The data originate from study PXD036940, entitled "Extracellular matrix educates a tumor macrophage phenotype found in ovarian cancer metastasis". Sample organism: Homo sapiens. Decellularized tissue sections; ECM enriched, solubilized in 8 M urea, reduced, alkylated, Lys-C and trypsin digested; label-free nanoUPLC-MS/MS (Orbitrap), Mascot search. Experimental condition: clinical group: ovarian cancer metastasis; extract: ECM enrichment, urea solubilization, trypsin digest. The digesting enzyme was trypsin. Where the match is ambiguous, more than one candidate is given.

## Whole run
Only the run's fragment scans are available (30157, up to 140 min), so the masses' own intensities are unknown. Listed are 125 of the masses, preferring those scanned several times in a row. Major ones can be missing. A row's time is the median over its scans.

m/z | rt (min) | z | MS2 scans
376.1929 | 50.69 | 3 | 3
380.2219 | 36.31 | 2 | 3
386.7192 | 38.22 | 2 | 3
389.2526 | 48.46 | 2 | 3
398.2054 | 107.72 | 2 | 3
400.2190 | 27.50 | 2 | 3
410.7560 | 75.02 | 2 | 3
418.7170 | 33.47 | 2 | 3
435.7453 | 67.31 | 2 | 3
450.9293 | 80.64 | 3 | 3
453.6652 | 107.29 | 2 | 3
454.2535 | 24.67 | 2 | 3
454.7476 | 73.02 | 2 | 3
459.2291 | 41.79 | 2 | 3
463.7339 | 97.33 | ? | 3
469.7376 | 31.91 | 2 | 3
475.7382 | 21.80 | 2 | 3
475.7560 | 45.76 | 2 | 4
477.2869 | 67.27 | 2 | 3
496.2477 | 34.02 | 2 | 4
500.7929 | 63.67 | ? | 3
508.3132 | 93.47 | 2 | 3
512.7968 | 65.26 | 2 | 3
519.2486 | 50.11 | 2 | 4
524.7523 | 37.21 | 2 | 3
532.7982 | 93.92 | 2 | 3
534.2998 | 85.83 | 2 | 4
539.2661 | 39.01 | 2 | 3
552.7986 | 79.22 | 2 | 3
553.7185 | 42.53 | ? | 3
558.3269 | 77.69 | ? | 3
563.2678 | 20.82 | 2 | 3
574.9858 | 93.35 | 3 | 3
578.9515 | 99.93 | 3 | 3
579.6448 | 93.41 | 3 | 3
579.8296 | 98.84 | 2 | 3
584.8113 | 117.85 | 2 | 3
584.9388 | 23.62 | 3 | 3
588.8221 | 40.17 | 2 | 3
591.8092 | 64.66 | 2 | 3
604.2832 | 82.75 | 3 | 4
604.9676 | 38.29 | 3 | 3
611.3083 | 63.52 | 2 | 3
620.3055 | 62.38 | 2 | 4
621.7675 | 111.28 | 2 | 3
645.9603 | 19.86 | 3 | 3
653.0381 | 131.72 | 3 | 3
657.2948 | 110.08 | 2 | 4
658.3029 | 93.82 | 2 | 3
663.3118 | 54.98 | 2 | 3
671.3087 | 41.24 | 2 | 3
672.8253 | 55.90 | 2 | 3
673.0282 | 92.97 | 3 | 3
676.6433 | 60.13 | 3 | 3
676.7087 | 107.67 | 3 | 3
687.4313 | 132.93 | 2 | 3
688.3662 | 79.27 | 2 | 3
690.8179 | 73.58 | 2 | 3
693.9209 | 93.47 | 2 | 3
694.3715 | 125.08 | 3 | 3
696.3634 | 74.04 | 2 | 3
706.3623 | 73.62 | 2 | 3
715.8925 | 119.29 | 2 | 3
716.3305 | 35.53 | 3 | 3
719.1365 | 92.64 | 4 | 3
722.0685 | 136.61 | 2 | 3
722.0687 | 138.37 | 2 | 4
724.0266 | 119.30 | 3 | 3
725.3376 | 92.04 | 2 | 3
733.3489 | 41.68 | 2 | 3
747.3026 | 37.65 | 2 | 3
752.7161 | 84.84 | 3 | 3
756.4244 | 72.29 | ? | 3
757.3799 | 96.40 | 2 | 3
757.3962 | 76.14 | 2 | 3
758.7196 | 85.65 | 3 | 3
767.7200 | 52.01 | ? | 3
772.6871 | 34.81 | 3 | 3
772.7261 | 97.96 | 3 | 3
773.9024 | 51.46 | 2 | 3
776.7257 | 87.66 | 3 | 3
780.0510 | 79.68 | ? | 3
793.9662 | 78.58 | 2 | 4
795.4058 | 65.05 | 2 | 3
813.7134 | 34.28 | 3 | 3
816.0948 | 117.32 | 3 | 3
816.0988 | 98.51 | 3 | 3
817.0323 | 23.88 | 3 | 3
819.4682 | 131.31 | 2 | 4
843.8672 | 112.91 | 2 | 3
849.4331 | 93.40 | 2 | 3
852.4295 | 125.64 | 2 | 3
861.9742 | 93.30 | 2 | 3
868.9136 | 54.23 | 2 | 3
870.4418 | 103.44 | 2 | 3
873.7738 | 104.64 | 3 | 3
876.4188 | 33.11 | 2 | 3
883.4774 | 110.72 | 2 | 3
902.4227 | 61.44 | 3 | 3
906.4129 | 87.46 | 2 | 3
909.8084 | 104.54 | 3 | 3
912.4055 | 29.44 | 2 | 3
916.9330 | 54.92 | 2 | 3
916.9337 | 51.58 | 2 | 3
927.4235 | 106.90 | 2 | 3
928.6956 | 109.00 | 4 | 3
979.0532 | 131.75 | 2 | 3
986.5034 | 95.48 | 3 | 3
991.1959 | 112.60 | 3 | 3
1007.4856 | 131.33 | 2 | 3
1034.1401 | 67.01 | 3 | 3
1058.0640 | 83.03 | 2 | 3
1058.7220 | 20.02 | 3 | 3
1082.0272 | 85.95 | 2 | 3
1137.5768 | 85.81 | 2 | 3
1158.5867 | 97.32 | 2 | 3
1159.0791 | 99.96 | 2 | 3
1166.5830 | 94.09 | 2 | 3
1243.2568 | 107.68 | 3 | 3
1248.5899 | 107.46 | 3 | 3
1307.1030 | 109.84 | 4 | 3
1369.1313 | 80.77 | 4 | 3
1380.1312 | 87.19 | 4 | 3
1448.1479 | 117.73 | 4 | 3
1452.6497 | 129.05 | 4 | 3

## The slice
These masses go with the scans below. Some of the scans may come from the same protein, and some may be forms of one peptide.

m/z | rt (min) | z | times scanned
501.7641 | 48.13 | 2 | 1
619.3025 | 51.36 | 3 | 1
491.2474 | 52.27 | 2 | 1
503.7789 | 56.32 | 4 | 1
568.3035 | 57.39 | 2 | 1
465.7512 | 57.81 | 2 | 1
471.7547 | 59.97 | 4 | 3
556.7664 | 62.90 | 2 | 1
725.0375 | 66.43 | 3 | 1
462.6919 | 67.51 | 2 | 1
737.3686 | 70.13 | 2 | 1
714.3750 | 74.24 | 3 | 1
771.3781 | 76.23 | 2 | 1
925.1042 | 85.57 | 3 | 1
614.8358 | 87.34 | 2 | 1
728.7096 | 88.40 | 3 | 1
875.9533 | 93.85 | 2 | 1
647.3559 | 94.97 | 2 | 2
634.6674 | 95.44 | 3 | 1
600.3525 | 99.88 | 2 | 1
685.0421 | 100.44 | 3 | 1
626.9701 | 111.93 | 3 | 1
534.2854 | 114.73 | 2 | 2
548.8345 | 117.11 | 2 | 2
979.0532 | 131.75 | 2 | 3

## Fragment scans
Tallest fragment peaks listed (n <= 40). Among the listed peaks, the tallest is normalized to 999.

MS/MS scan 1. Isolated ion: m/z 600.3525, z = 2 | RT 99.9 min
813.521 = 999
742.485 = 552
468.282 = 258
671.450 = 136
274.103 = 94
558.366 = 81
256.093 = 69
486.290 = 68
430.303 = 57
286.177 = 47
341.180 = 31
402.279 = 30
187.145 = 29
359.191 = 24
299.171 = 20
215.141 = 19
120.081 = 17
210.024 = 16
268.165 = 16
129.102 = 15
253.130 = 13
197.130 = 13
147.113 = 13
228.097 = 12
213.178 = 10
Peak annotations:
- y8, 813.521
- y7, 742.485
- y6, 671.450
- b3, 274.103
- y5, 558.366
- b3-H2O, 256.093
- y4, 430.303
- internal TLA, 286.177
- internal TL-CO, 187.145
- internal IQG, 299.171
- internal TL, 215.141
- internal TLA-H2O, 268.165
- y1-H2O, 129.102
- internal TL-H2O, 197.130
- y1, 147.113
ID: GDTLAAIQGLLK
Posterior probability: 99%
Alternatives: none close

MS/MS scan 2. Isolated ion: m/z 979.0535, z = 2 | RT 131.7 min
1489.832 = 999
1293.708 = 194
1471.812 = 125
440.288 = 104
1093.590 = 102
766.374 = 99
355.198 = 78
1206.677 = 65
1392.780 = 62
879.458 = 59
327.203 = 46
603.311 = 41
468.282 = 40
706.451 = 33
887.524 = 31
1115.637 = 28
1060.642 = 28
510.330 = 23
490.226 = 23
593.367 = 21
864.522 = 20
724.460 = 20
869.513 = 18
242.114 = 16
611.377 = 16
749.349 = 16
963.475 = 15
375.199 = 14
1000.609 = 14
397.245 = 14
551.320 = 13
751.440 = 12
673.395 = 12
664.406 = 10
Peak annotations:
- y13, 1489.832
- y11, 1293.708
- y13-H2O, 1471.812
- a5, 440.288
- y9, 1093.590
- y6, 766.374
- b4, 355.198
- y10, 1206.677
- y12, 1392.780
- y7, 879.458
- a4, 327.203
- y5, 603.311
- b5, 468.282
- b11-H2O, 1060.642
- internal PVSLL, 510.330
- y4, 490.226
- b9, 864.522
- internal PSG, 242.114
- internal PVSLLT, 611.377
- y6-NH3, 749.349
- y8-NH3, 963.475
- y3, 375.199
- internal LPVS, 397.245
- internal PSGLPV, 551.320
- b8, 751.440
- b7, 664.406
ID: LPSGLPVSLLTLYLDNNK
Posterior probability: 99%
Alternatives: none close

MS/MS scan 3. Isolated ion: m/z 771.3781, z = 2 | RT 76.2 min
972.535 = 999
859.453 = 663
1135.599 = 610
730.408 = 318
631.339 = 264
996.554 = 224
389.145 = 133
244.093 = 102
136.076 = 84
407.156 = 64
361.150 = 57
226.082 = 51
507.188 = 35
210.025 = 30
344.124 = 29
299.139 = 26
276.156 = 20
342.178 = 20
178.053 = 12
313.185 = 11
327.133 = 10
Peak annotations:
- y8, 972.535
- y7, 859.453
- y9, 1135.599
- y6, 730.408
- y5, 631.339
- b3-H2O, 389.145
- b2, 244.093
- imm Y, 136.076
- b3, 407.156
- b2-H2O, 226.082
- internal YY-CO, 299.139
- y2, 276.156
- internal VNQ, 342.178
- internal YY, 327.133
ID: ENYYLEVNQLEK
Posterior probability: 99%
Alternatives: none close

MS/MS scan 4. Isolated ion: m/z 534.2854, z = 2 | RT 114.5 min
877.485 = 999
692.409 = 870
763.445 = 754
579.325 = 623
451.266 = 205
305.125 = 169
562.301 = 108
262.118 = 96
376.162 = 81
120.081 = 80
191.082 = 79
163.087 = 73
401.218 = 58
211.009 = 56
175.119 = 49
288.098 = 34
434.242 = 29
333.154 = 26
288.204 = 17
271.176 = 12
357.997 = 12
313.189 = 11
Peak annotations:
- y7, 877.485
- y5, 692.409
- y6, 763.445
- y4, 579.325
- y3, 451.266
- b2, 305.125
- y4-NH3, 562.301
- b3, 376.162
- imm F, 120.081
- b1, 191.082
- a1, 163.087
- y1, 175.119
- b2-NH3, 288.098
- y3-NH3, 434.242
- y2, 288.204
- y2-NH3, 271.176
- internal ALQ, 313.189
ID: [+43.0058]-FNALQYLR
Posterior probability: 85%
Alternatives: another sequence or form (prob. 15%)

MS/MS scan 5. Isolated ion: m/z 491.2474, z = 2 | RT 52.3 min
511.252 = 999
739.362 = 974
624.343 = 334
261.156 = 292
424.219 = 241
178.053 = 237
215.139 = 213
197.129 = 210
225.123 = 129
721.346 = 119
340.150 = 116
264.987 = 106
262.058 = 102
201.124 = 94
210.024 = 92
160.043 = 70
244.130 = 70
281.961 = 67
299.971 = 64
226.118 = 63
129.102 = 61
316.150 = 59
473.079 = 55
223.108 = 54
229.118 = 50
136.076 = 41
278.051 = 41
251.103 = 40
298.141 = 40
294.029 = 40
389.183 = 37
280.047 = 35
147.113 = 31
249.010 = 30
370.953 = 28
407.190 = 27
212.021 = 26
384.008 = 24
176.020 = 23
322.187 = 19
Peak annotations:
- y4, 511.252
- y6, 739.362
- y2, 261.156
- y3, 424.219
- a2, 215.139
- b2-H2O, 225.123
- b6, 721.346
- b3-H2O, 340.150
- internal LS, 201.124
- y2-NH3, 244.130
- y1-H2O, 129.102
- internal DLS, 316.150
- internal SY-CO, 223.108
- internal LD, 229.118
- imm Y, 136.076
- internal SY, 251.103
- internal DLS-H2O, 298.141
- y1, 147.113
- y3-NH3, 407.190
ID: ELDLSYNK
Posterior probability: 99%
Alternatives: none close

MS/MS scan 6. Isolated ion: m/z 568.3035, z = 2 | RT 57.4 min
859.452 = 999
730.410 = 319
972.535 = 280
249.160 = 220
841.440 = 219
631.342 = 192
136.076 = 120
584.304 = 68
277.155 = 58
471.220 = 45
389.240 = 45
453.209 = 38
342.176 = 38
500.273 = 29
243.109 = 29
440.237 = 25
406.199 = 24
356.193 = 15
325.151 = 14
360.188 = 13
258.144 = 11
Against scan 3, this peptide measures about 406.15 Da lighter. Shared peaks include scan 3's y5, y6, y7 and y8.
Peak annotations:
- y7, 859.452
- y6, 730.410
- y8, 972.535
- a2, 249.160
- y7-H2O, 841.440
- y5, 631.342
- imm Y, 136.076
- b2, 277.155
- internal EVNQ, 471.220
- y3, 389.240
- internal VNQ, 342.176
- y4-NH3, 500.273
- internal NQ, 243.109
- b3, 406.199
- internal NQL, 356.193
- y2-H2O, 258.144
ID: YLEVNQLEK
Posterior probability: 99%
Alternatives: none close

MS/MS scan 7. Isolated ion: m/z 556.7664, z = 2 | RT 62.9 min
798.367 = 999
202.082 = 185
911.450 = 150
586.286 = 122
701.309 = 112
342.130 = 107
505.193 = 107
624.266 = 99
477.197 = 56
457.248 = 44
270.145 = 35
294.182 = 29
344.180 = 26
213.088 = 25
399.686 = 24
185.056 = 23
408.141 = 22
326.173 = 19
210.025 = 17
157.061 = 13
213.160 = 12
Peak annotations:
- y6, 798.367
- b2, 202.082
- y7, 911.450
- y4, 586.286
- y5, 701.309
- internal PDE, 342.130
- internal PDEY, 505.193
- y3, 457.248
- y2, 294.182
- internal PD, 213.088
- y6(2+), 399.686
- b2-NH3, 185.056
- internal DEY, 408.141
- internal IPD, 326.173
ID: SNIPDEYFK
Posterior probability: 99%
Alternatives: none close

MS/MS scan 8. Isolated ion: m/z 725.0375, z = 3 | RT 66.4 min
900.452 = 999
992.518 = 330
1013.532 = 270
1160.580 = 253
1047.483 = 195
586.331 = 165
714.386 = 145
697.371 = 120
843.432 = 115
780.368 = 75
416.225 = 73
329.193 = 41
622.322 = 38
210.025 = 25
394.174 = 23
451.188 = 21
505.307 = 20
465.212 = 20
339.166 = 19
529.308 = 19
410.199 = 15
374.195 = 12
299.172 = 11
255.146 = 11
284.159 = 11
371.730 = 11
Peak annotations:
- y9, 900.452
- y10, 1013.532
- b14, 1160.580
- b13, 1047.483
- y6, 586.331
- y7, 714.386
- y14(2+), 697.371
- y8, 843.432
- b10, 780.368
- y4, 416.225
- y3, 329.193
- b5-NH3, 394.174
- b6-NH3, 465.212
- internal PAGP[+15.9949], 339.166
- y5, 529.308
- internal QGI, 299.172
- y2-NH3, 255.146
- internal P[+15.9949]GL, 284.159
ID: GAQGPAGP[+15.9949]AGPP[+15.9949]GLIGEQGISGPR
Posterior probability: 25%
Alternatives: GAQGP[+15.9949]AGPAGPP[+15.9949]GLIGEQGISGPR (prob. 10%); another sequence or form (prob. 65%)
Too few site-determining ions to place the modification firmly.

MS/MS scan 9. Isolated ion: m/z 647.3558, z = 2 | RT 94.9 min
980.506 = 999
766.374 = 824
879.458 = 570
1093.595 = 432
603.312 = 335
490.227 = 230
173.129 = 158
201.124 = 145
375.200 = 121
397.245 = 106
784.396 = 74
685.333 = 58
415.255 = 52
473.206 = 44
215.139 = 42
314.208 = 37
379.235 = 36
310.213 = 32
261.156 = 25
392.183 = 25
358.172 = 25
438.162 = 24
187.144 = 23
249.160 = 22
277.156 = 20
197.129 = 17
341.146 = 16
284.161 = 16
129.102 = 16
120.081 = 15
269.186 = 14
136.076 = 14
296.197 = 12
Compared with scan 2, the neutral mass is about 663.40 Da lighter. The peaks in common include that scan's y3, y4, y5, y6, y7 and y9. Shifted by that mass: scan 2's b9 to 201.124 (b2 here).
Peak annotations:
- y8, 980.506
- y6, 766.374
- y7, 879.458
- y9, 1093.595
- y5, 603.312
- y4, 490.227
- a2, 173.129
- b2, 201.124
- y3, 375.200
- b4-H2O, 397.245
- b4, 415.255
- internal LT, 215.139
- b3, 314.208
- y2, 261.156
- internal YLD, 392.183
- y3-NH3, 358.172
- internal LT-CO, 187.144
- internal LY-CO, 249.160
- internal LY, 277.156
- internal LT-H2O, 197.129
- y1-H2O, 129.102
- imm Y, 136.076
- b3-H2O, 296.197
ID: SLLTLYLDNNK
Posterior probability: 99%
Alternatives: none close

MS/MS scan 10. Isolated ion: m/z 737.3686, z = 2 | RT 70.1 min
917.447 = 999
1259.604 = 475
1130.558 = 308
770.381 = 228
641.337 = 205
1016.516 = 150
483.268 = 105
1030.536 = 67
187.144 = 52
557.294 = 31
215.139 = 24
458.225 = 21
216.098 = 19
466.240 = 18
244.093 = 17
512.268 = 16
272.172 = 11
Peak annotations:
- y8, 917.447
- y11, 1259.604
- y10, 1130.558
- y7, 770.381
- y6, 641.337
- y9, 1016.516
- y4, 483.268
- a2, 187.144
- b5, 557.294
- b2, 215.139
- b4, 458.225
- internal EN-CO, 216.098
- y4-NH3, 466.240
- internal EN, 244.093
- y2, 272.172
ID: TIENVFESAPNPR
Posterior probability: 99%
Alternatives: none close

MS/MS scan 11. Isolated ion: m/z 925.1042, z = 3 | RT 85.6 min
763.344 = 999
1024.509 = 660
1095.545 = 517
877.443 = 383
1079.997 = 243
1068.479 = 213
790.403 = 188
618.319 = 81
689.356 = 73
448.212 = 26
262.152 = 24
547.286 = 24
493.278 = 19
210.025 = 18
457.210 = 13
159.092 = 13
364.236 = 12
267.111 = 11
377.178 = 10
Peak annotations:
- y10, 1024.509
- y11, 1095.545
- y9, 877.443
- y8, 790.403
- y6, 618.319
- y7, 689.356
- y4, 448.212
- y5, 547.286
- b4, 493.278
- imm W, 159.092
- b3, 364.236
- internal HE, 267.111
- y3, 377.178
ID: LIHEPLDQGNC[+57.0215]AGSWAFSTAAVASDR
Posterior probability: 90%
Alternatives: none close

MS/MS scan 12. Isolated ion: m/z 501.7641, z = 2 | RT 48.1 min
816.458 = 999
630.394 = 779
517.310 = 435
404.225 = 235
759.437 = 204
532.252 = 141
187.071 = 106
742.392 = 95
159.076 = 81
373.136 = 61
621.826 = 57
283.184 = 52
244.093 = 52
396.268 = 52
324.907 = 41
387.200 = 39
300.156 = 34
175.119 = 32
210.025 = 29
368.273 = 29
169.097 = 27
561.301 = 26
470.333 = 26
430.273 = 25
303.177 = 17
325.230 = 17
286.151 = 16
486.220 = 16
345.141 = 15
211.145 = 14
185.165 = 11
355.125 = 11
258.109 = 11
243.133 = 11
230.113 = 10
Peak annotations:
- y7, 816.458
- y5, 630.394
- y4, 517.310
- y3, 404.225
- y6, 759.437
- b2, 187.071
- a2, 159.076
- b4, 373.136
- b3, 244.093
- y3-NH3, 387.200
- internal GEL, 300.156
- y1, 175.119
- y2, 303.177
- y2-NH3, 286.151
- b5, 486.220
- a4, 345.141
- b4-H2O, 355.125
- internal AGE, 258.109
- internal EL, 243.133
- internal TQ, 230.113
ID: DAGELITQR
Posterior probability: 99%
Alternatives: none close

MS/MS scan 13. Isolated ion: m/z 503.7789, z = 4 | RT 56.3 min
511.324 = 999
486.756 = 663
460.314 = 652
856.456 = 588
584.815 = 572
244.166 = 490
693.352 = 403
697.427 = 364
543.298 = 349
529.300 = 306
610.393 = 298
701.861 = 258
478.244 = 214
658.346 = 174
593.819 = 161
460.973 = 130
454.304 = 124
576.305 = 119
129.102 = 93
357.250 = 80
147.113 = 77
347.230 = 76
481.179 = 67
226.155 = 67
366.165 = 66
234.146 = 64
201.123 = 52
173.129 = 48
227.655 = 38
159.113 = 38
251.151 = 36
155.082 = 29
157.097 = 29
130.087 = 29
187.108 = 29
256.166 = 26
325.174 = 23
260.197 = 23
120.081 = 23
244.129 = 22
Peak annotations:
- y5, 511.324
- b8(2+), 486.756
- b10-H2O(2+), 584.815
- y2, 244.166
- b12-NH3(2+), 693.352
- y7, 697.427
- b9(2+), 543.298
- y6, 610.393
- b12(2+), 701.861
- b8-NH3(2+), 478.244
- b11(2+), 658.346
- b10(2+), 593.819
- y4, 454.304
- y1-H2O, 129.102
- y3, 357.250
- y1, 147.113
- internal NHNN[+0.9840], 481.179
- y2-H2O, 226.155
- y4(2+), 227.655
- internal SV-CO, 159.113
- internal LH, 251.151
- internal GP, 155.082
- internal VG, 157.097
- y1-NH3, 130.087
- internal SV, 187.108
- y5(2+), 256.166
- internal SVG, 244.129
ID: KLHINHNN[+0.9840]LTESVGPLPK
Posterior probability: 35%
Alternatives: KLHIN[+0.9840]HNNLTESVGPLPK (prob. 35%); KLHINHN[+0.9840]NLTESVGPLPK (prob. 25%)
Too few site-determining ions to place the modification firmly.

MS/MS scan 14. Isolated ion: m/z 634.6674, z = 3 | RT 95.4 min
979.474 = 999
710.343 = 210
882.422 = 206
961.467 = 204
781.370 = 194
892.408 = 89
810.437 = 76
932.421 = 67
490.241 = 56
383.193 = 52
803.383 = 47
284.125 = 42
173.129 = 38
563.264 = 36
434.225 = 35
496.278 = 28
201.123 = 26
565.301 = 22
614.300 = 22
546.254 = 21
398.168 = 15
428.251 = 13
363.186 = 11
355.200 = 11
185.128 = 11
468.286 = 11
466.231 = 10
Peak annotations:
- y9, 979.474
- y6, 710.343
- y8, 882.422
- y9-H2O, 961.467
- y7, 781.370
- b8, 810.437
- y9(2+), 490.241
- internal PGEV, 383.193
- internal PGE, 284.125
- a2, 173.129
- y5, 563.264
- y4, 434.225
- internal PGEVL, 496.278
- b2, 201.123
- b6-NH3, 565.301
- internal PTAFE, 546.254
- internal NPGE, 398.168
- b4, 428.251
- y3, 363.186
ID: TVLNPGEVLPTAFEASEK
Posterior probability: 99%
Alternatives: none close

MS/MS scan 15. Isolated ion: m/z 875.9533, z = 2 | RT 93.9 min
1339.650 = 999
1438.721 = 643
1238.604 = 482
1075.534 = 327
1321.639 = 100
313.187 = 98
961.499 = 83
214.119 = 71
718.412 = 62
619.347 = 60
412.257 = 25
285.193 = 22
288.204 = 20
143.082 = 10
Peak annotations:
- y11, 1339.650
- y12, 1438.721
- y10, 1238.604
- y9, 1075.534
- y11-H2O, 1321.639
- b3, 313.187
- y8, 961.499
- b2, 214.119
- y6, 718.412
- y5, 619.347
- b4, 412.257
- a3, 285.193
- y2, 288.204
- b1, 143.082
ID: [+43.0058]-VAVVTYNNEVTTEIR
Posterior probability: 85%
Alternatives: another sequence or form (prob. 15%)

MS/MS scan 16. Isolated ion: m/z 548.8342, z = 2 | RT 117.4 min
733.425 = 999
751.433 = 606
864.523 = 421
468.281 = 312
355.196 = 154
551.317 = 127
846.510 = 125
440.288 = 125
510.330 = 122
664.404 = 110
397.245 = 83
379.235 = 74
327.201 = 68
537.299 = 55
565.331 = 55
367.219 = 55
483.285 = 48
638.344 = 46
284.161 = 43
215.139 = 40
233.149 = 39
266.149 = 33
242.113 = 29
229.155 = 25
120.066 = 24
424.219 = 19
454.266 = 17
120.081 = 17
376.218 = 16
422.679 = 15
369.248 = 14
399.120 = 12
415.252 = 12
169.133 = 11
Compared with scan 2, the neutral mass is about 860.44 Da lighter. Shared peaks include that scan's b4, b5, b7, b8 and b9. Shifted by that mass: scan 2's y9 to 233.149 (y2 here).
Peak annotations:
- b8-H2O, 733.425
- b8, 751.433
- b9, 864.523
- b5, 468.281
- b4, 355.196
- internal PSGLPV, 551.317
- b9-H2O, 846.510
- a5, 440.288
- internal PVSLL, 510.330
- b7, 664.404
- internal LPVS, 397.245
- a4, 327.201
- b6, 565.331
- internal PVS, 284.161
- y2-H2O, 215.139
- y2, 233.149
- internal PVS-H2O, 266.149
- internal PSG, 242.113
- y1, 120.066
- y4-H2O, 415.252
ID: LPSGLPVSLLT
Posterior probability: 95%
Alternatives: none close

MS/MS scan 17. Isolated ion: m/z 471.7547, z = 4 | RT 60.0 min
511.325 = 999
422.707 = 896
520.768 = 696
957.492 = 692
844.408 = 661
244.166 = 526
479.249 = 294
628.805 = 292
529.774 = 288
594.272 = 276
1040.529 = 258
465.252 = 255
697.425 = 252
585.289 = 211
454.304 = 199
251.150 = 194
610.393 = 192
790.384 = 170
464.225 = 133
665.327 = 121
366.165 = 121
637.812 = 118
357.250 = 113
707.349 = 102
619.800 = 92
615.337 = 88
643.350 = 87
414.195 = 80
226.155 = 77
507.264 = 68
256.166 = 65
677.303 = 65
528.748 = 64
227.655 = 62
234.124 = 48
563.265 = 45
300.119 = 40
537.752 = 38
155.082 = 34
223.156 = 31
Peak annotations:
- y5, 511.325
- b7(2+), 422.707
- b9-H2O(2+), 520.768
- b8, 957.492
- b7, 844.408
- y2, 244.166
- b8(2+), 479.249
- b11-H2O(2+), 628.805
- b9(2+), 529.774
- b9-H2O, 1040.529
- y7, 697.425
- b10-H2O(2+), 585.289
- y4, 454.304
- b2, 251.150
- y6, 610.393
- b11(2+), 637.812
- y3, 357.250
- b13-NH3(2+), 707.349
- b5, 615.337
- b7-NH3(2+), 414.195
- y2-H2O, 226.155
- y5(2+), 256.166
- y4(2+), 227.655
- internal GP, 155.082
- a2, 223.156
ID: LHINHNN[+0.9840]LTESVGPLPK
Posterior probability: 60%
Alternatives: LHINHN[+0.9840]NLTESVGPLPK (prob. 30%); LHIN[+0.9840]HNNLTESVGPLPK (prob. 5%)
Too few site-determining ions to place the modification firmly.

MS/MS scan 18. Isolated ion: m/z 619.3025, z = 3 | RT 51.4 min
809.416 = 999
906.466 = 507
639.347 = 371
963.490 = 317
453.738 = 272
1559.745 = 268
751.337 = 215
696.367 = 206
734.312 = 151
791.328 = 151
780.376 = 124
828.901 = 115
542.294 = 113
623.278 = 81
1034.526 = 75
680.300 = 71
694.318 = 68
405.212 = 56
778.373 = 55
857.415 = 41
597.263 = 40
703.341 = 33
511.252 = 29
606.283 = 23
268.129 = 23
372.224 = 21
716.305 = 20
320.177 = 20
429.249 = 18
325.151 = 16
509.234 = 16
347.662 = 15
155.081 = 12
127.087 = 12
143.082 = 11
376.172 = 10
Peak annotations:
- y9, 809.416
- y10, 906.466
- y7, 639.347
- y11, 963.490
- y10(2+), 453.738
- y8, 696.367
- y6, 542.294
- y9(2+), 405.212
- b6, 511.252
- internal GPP[+15.9949], 268.129
- y7(2+), 320.177
- internal GPP[+15.9949]G, 325.151
- internal GP, 155.081
- internal GP-CO, 127.087
ID: VGPP[+15.9949]GSNGNPGPP[+15.9949]GPPGPSGK
Posterior probability: 25%
Alternatives: VGPPGSNGNP[+15.9949]GPP[+15.9949]GPPGPSGK (prob. 10%); another sequence or form (prob. 65%)
Too few site-determining ions to place the modification firmly.

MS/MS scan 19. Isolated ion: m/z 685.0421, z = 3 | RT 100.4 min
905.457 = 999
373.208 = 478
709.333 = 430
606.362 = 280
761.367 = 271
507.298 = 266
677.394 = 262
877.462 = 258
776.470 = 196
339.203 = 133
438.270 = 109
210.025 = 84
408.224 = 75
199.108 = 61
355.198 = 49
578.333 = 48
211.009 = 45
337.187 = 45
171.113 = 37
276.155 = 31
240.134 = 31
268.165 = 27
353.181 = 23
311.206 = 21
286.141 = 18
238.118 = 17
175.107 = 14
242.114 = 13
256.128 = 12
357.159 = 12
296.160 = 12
Peak annotations:
- y4, 373.208
- b6, 507.298
- b8, 677.394
- b9, 776.470
- b4, 339.203
- internal PAAVV, 438.270
- internal PAPAA, 408.224
- y4-H2O, 355.198
- b7, 578.333
- internal APAP, 337.187
- b2, 171.113
- y3, 276.155
- internal APA, 240.134
- b3, 268.165
- internal PPTG, 353.181
- a4, 311.206
- internal PTG-H2O, 238.118
- y2, 175.107
- internal PTG, 256.128
- internal PGMA, 357.159
- internal PPT, 296.160
ID: VAPAPAAVVPPTGPGMAPVPTGV
Posterior probability: 90%
Alternatives: none close

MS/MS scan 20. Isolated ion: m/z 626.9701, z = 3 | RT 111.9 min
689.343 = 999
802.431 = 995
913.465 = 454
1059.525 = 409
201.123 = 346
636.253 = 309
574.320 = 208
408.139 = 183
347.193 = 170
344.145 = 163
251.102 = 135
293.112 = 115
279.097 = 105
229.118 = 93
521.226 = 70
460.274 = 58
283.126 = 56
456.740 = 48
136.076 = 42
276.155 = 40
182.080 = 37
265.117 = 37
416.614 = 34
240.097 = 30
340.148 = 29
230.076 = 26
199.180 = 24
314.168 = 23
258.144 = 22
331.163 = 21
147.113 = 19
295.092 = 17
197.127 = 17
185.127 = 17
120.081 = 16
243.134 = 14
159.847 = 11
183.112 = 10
Peak annotations:
- y6, 689.343
- y7, 802.431
- y8-NH3, 913.465
- y9, 1059.525
- a2, 201.123
- b5, 636.253
- y5, 574.320
- internal DYE, 408.139
- y3, 347.193
- b3, 344.145
- internal DY-CO, 251.102
- internal YE, 293.112
- internal DY, 279.097
- b2, 229.118
- internal LDYE, 521.226
- y4, 460.274
- y8-H2O(2+), 456.740
- imm Y, 136.076
- y2, 276.155
- internal YE-CO, 265.117
- internal DN, 230.076
- internal ELA, 314.168
- y2-H2O, 258.144
- y1, 147.113
- internal LA, 185.127
- internal EL, 243.134
ID: DLDYELAEQLDNIAEK
Posterior probability: 99%
Alternatives: none close

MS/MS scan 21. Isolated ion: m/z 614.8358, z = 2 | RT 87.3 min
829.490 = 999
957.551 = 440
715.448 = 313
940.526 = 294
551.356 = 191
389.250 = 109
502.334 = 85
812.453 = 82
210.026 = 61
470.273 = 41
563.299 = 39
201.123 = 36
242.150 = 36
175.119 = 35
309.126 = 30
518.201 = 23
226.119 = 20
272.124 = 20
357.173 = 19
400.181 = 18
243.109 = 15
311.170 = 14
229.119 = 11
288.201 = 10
Peak annotations:
- y7, 829.490
- y8, 957.551
- y6, 715.448
- y8-NH3, 940.526
- y3, 389.250
- y4, 502.334
- y7-NH3, 812.453
- y8-H2O(2+), 470.273
- internal LQ, 242.150
- y1, 175.119
- b2, 272.124
- b3, 400.181
- internal QN, 243.109
- y2, 288.201
ID: [+43.0058]-DLQNVNITLR
Posterior probability: 85%
Alternatives: another sequence or form (prob. 15%)

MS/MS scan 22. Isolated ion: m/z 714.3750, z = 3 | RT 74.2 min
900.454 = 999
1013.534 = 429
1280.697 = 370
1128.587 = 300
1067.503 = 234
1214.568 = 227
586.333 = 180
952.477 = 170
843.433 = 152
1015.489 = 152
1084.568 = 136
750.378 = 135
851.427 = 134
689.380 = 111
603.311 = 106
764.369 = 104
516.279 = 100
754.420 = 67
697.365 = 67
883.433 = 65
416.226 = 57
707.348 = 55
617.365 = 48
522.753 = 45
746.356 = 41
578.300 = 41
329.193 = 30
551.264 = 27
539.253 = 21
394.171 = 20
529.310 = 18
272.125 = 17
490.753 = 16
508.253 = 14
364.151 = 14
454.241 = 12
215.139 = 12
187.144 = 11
Peak annotations:
- y9, 900.454
- y10, 1013.534
- y13, 1280.697
- b14, 1128.587
- y6, 586.333
- y8, 843.433
- b13, 1015.489
- y14(2+), 689.380
- b10, 764.369
- y7-NH3, 697.365
- y9-NH3, 883.433
- y4, 416.226
- b9, 707.348
- b10-H2O, 746.356
- y3, 329.193
- b7, 539.253
- b5-NH3, 394.171
- y5, 529.310
ID: GAQGPAGPAGPPGLIGEQGISGPR
Posterior probability: 99%
Alternatives: none close
Probably co-isolated: LTFDTTFSPNTGK, charge 2, m/z 714.85; its peaks: b2 215.139, y5 516.279, y6 603.311, y7 750.378, y8 851.427, y9 952.477, y10 1067.503, y11 1214.568

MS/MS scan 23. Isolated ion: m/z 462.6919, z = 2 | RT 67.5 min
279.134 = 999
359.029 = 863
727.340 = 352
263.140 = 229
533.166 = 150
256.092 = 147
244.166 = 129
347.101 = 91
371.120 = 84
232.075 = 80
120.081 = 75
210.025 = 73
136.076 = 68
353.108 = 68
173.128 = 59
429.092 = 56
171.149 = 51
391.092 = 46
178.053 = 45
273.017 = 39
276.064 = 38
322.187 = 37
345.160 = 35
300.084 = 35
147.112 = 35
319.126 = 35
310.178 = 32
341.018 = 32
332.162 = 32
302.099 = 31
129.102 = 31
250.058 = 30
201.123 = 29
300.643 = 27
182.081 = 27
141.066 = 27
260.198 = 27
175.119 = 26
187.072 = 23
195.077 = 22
Peak annotations:
- y2, 279.134
- b5, 533.166
- internal DC[+57.0215]A, 347.101
- imm Y, 136.076
- internal DDC[+57.0215], 391.092
- internal C[+57.0215]AL, 345.160
- b3, 302.099
- y1, 182.081
- b2, 187.072
ID: ADDC[+57.0215]ALPY
Posterior probability: 95%
Alternatives: none close

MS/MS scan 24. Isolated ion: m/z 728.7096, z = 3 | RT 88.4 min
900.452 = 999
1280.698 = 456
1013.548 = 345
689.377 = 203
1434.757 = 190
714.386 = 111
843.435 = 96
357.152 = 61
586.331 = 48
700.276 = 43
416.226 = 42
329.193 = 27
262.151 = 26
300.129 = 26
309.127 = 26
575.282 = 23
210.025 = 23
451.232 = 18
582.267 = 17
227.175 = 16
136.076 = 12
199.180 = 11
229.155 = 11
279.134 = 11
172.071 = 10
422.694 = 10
Against scan 22, this peptide measures about 43.00 Da heavier. Shared peaks include scan 22's y3, y4, y6, y8, y9, y10, y13 and y14(2+). Moved by the same mass: that scan's b7 to 582.267.
Peak annotations:
- y9, 900.452
- y13, 1280.698
- y10, 1013.548
- y14(2+), 689.377
- y15, 1434.757
- y7, 714.386
- y8, 843.435
- b4, 357.152
- y6, 586.331
- y4, 416.226
- y3, 329.193
- b3, 300.129
- internal PAGPAG, 451.232
- b7, 582.267
- internal LI, 227.175
- internal LI-CO, 199.180
- b2, 172.071
ID: [+43.0058]-GAQGPAGPAGPPGLIGEQGISGPR
Posterior probability: 85%
Alternatives: another sequence or form (prob. 15%)

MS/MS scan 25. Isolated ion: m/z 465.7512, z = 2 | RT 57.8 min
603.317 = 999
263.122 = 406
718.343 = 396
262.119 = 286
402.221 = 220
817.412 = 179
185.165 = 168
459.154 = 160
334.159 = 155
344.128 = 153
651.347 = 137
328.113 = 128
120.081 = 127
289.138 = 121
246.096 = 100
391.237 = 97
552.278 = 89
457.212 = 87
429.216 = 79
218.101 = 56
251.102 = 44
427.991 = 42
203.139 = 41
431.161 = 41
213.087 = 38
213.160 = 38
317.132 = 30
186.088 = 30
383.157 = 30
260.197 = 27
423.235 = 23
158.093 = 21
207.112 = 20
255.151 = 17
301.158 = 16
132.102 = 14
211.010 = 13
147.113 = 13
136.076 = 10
Peak annotations:
- y5, 603.317
- y6, 718.343
- y7, 817.412
- a2, 185.165
- internal DPDM, 459.154
- internal PDM, 344.128
- internal DPD, 328.113
- y3, 391.237
- internal PDMI, 457.212
- internal DP, 213.087
- b2, 213.160
- y2, 260.197
- y1, 147.113
ID: LVDPDMIK
Posterior probability: 99%
Alternatives: none close

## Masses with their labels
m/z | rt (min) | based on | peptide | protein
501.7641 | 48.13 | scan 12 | DAGELITQR | PHB1
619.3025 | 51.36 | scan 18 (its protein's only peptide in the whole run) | VGPP[+15.9949]GSNGNPGPP[+15.9949]GPPGPSGK (only a guess) | COL2A1, if the peptide is right (rests on one peptide)
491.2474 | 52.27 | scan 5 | ELDLSYNK | LUM
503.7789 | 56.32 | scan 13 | KLHINHNN[+0.9840]LTESVGPLPK (site uncertain) | LUM
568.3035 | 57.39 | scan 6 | YLEVNQLEK | LUM
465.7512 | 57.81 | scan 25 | LVDPDMIK | TINAGL1
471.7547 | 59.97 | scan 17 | LHINHNN[+0.9840]LTESVGPLPK (site uncertain) | LUM
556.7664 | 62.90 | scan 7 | SNIPDEYFK | LUM
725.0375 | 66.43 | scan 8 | GAQGPAGP[+15.9949]AGPP[+15.9949]GLIGEQGISGPR (only a guess) | COL6A3, if the peptide is right
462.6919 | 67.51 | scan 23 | ADDC[+57.0215]ALPY | TINAGL1
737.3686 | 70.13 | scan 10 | TIENVFESAPNPR | COL6A3
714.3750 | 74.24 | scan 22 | GAQGPAGPAGPPGLIGEQGISGPR | COL6A3
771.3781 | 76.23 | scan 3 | ENYYLEVNQLEK | LUM
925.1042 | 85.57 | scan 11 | LIHEPLDQGNC[+57.0215]AGSWAFSTAAVASDR | TINAGL1
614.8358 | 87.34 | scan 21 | [+43.0058]-DLQNVNITLR | PHB1
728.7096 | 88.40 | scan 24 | [+43.0058]-GAQGPAGPAGPPGLIGEQGISGPR | COL6A3
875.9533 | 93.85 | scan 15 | [+43.0058]-VAVVTYNNEVTTEIR | COL6A3
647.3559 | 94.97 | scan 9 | SLLTLYLDNNK | LUM
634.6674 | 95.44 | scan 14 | TVLNPGEVLPTAFEASEK | TINAGL1
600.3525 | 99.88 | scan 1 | GDTLAAIQGLLK | SPTAN1
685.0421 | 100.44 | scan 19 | VAPAPAAVVPPTGPGMAPVPTGV | DLAT
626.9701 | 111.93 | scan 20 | DLDYELAEQLDNIAEK | COL6A3
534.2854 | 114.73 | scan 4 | [+43.0058]-FNALQYLR | LUM
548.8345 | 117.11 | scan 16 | LPSGLPVSLLT | LUM
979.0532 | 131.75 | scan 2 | LPSGLPVSLLTLYLDNNK | LUM

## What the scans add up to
- Scans 2, 3, 4, 5, 6, 7, 9, 13, 16 and 17: 10 peptides of Lumican (LUM, P51884). These scans cover residues 120-137, 199-216, 218-226, 228-235, 258-265 and 277-288 of its 338 residues.
- Scans 10, 15, 20, 22 and 24: 4 peptides of Collagen alpha-3(VI) chain (COL6A3, P12111). These scans cover residues 2012-2027, 2228-2251, 2445-2459 and 2722-2734 of its 3177 residues. Scan 8 may belong here too.
- Scans 11, 14, 23 and 25: 4 peptides of Tubulointerstitial nephritis antigen-like (TINAGL1, Q9GZM7). These scans cover residues 59-66, 141-148, 195-212 and 216-241 of its 467 residues.
- Scans 12 and 21: 2 peptides of Prohibitin 1 (PHB1, P35232). These scans cover residues 84-93 and 135-143 of its 272 residues.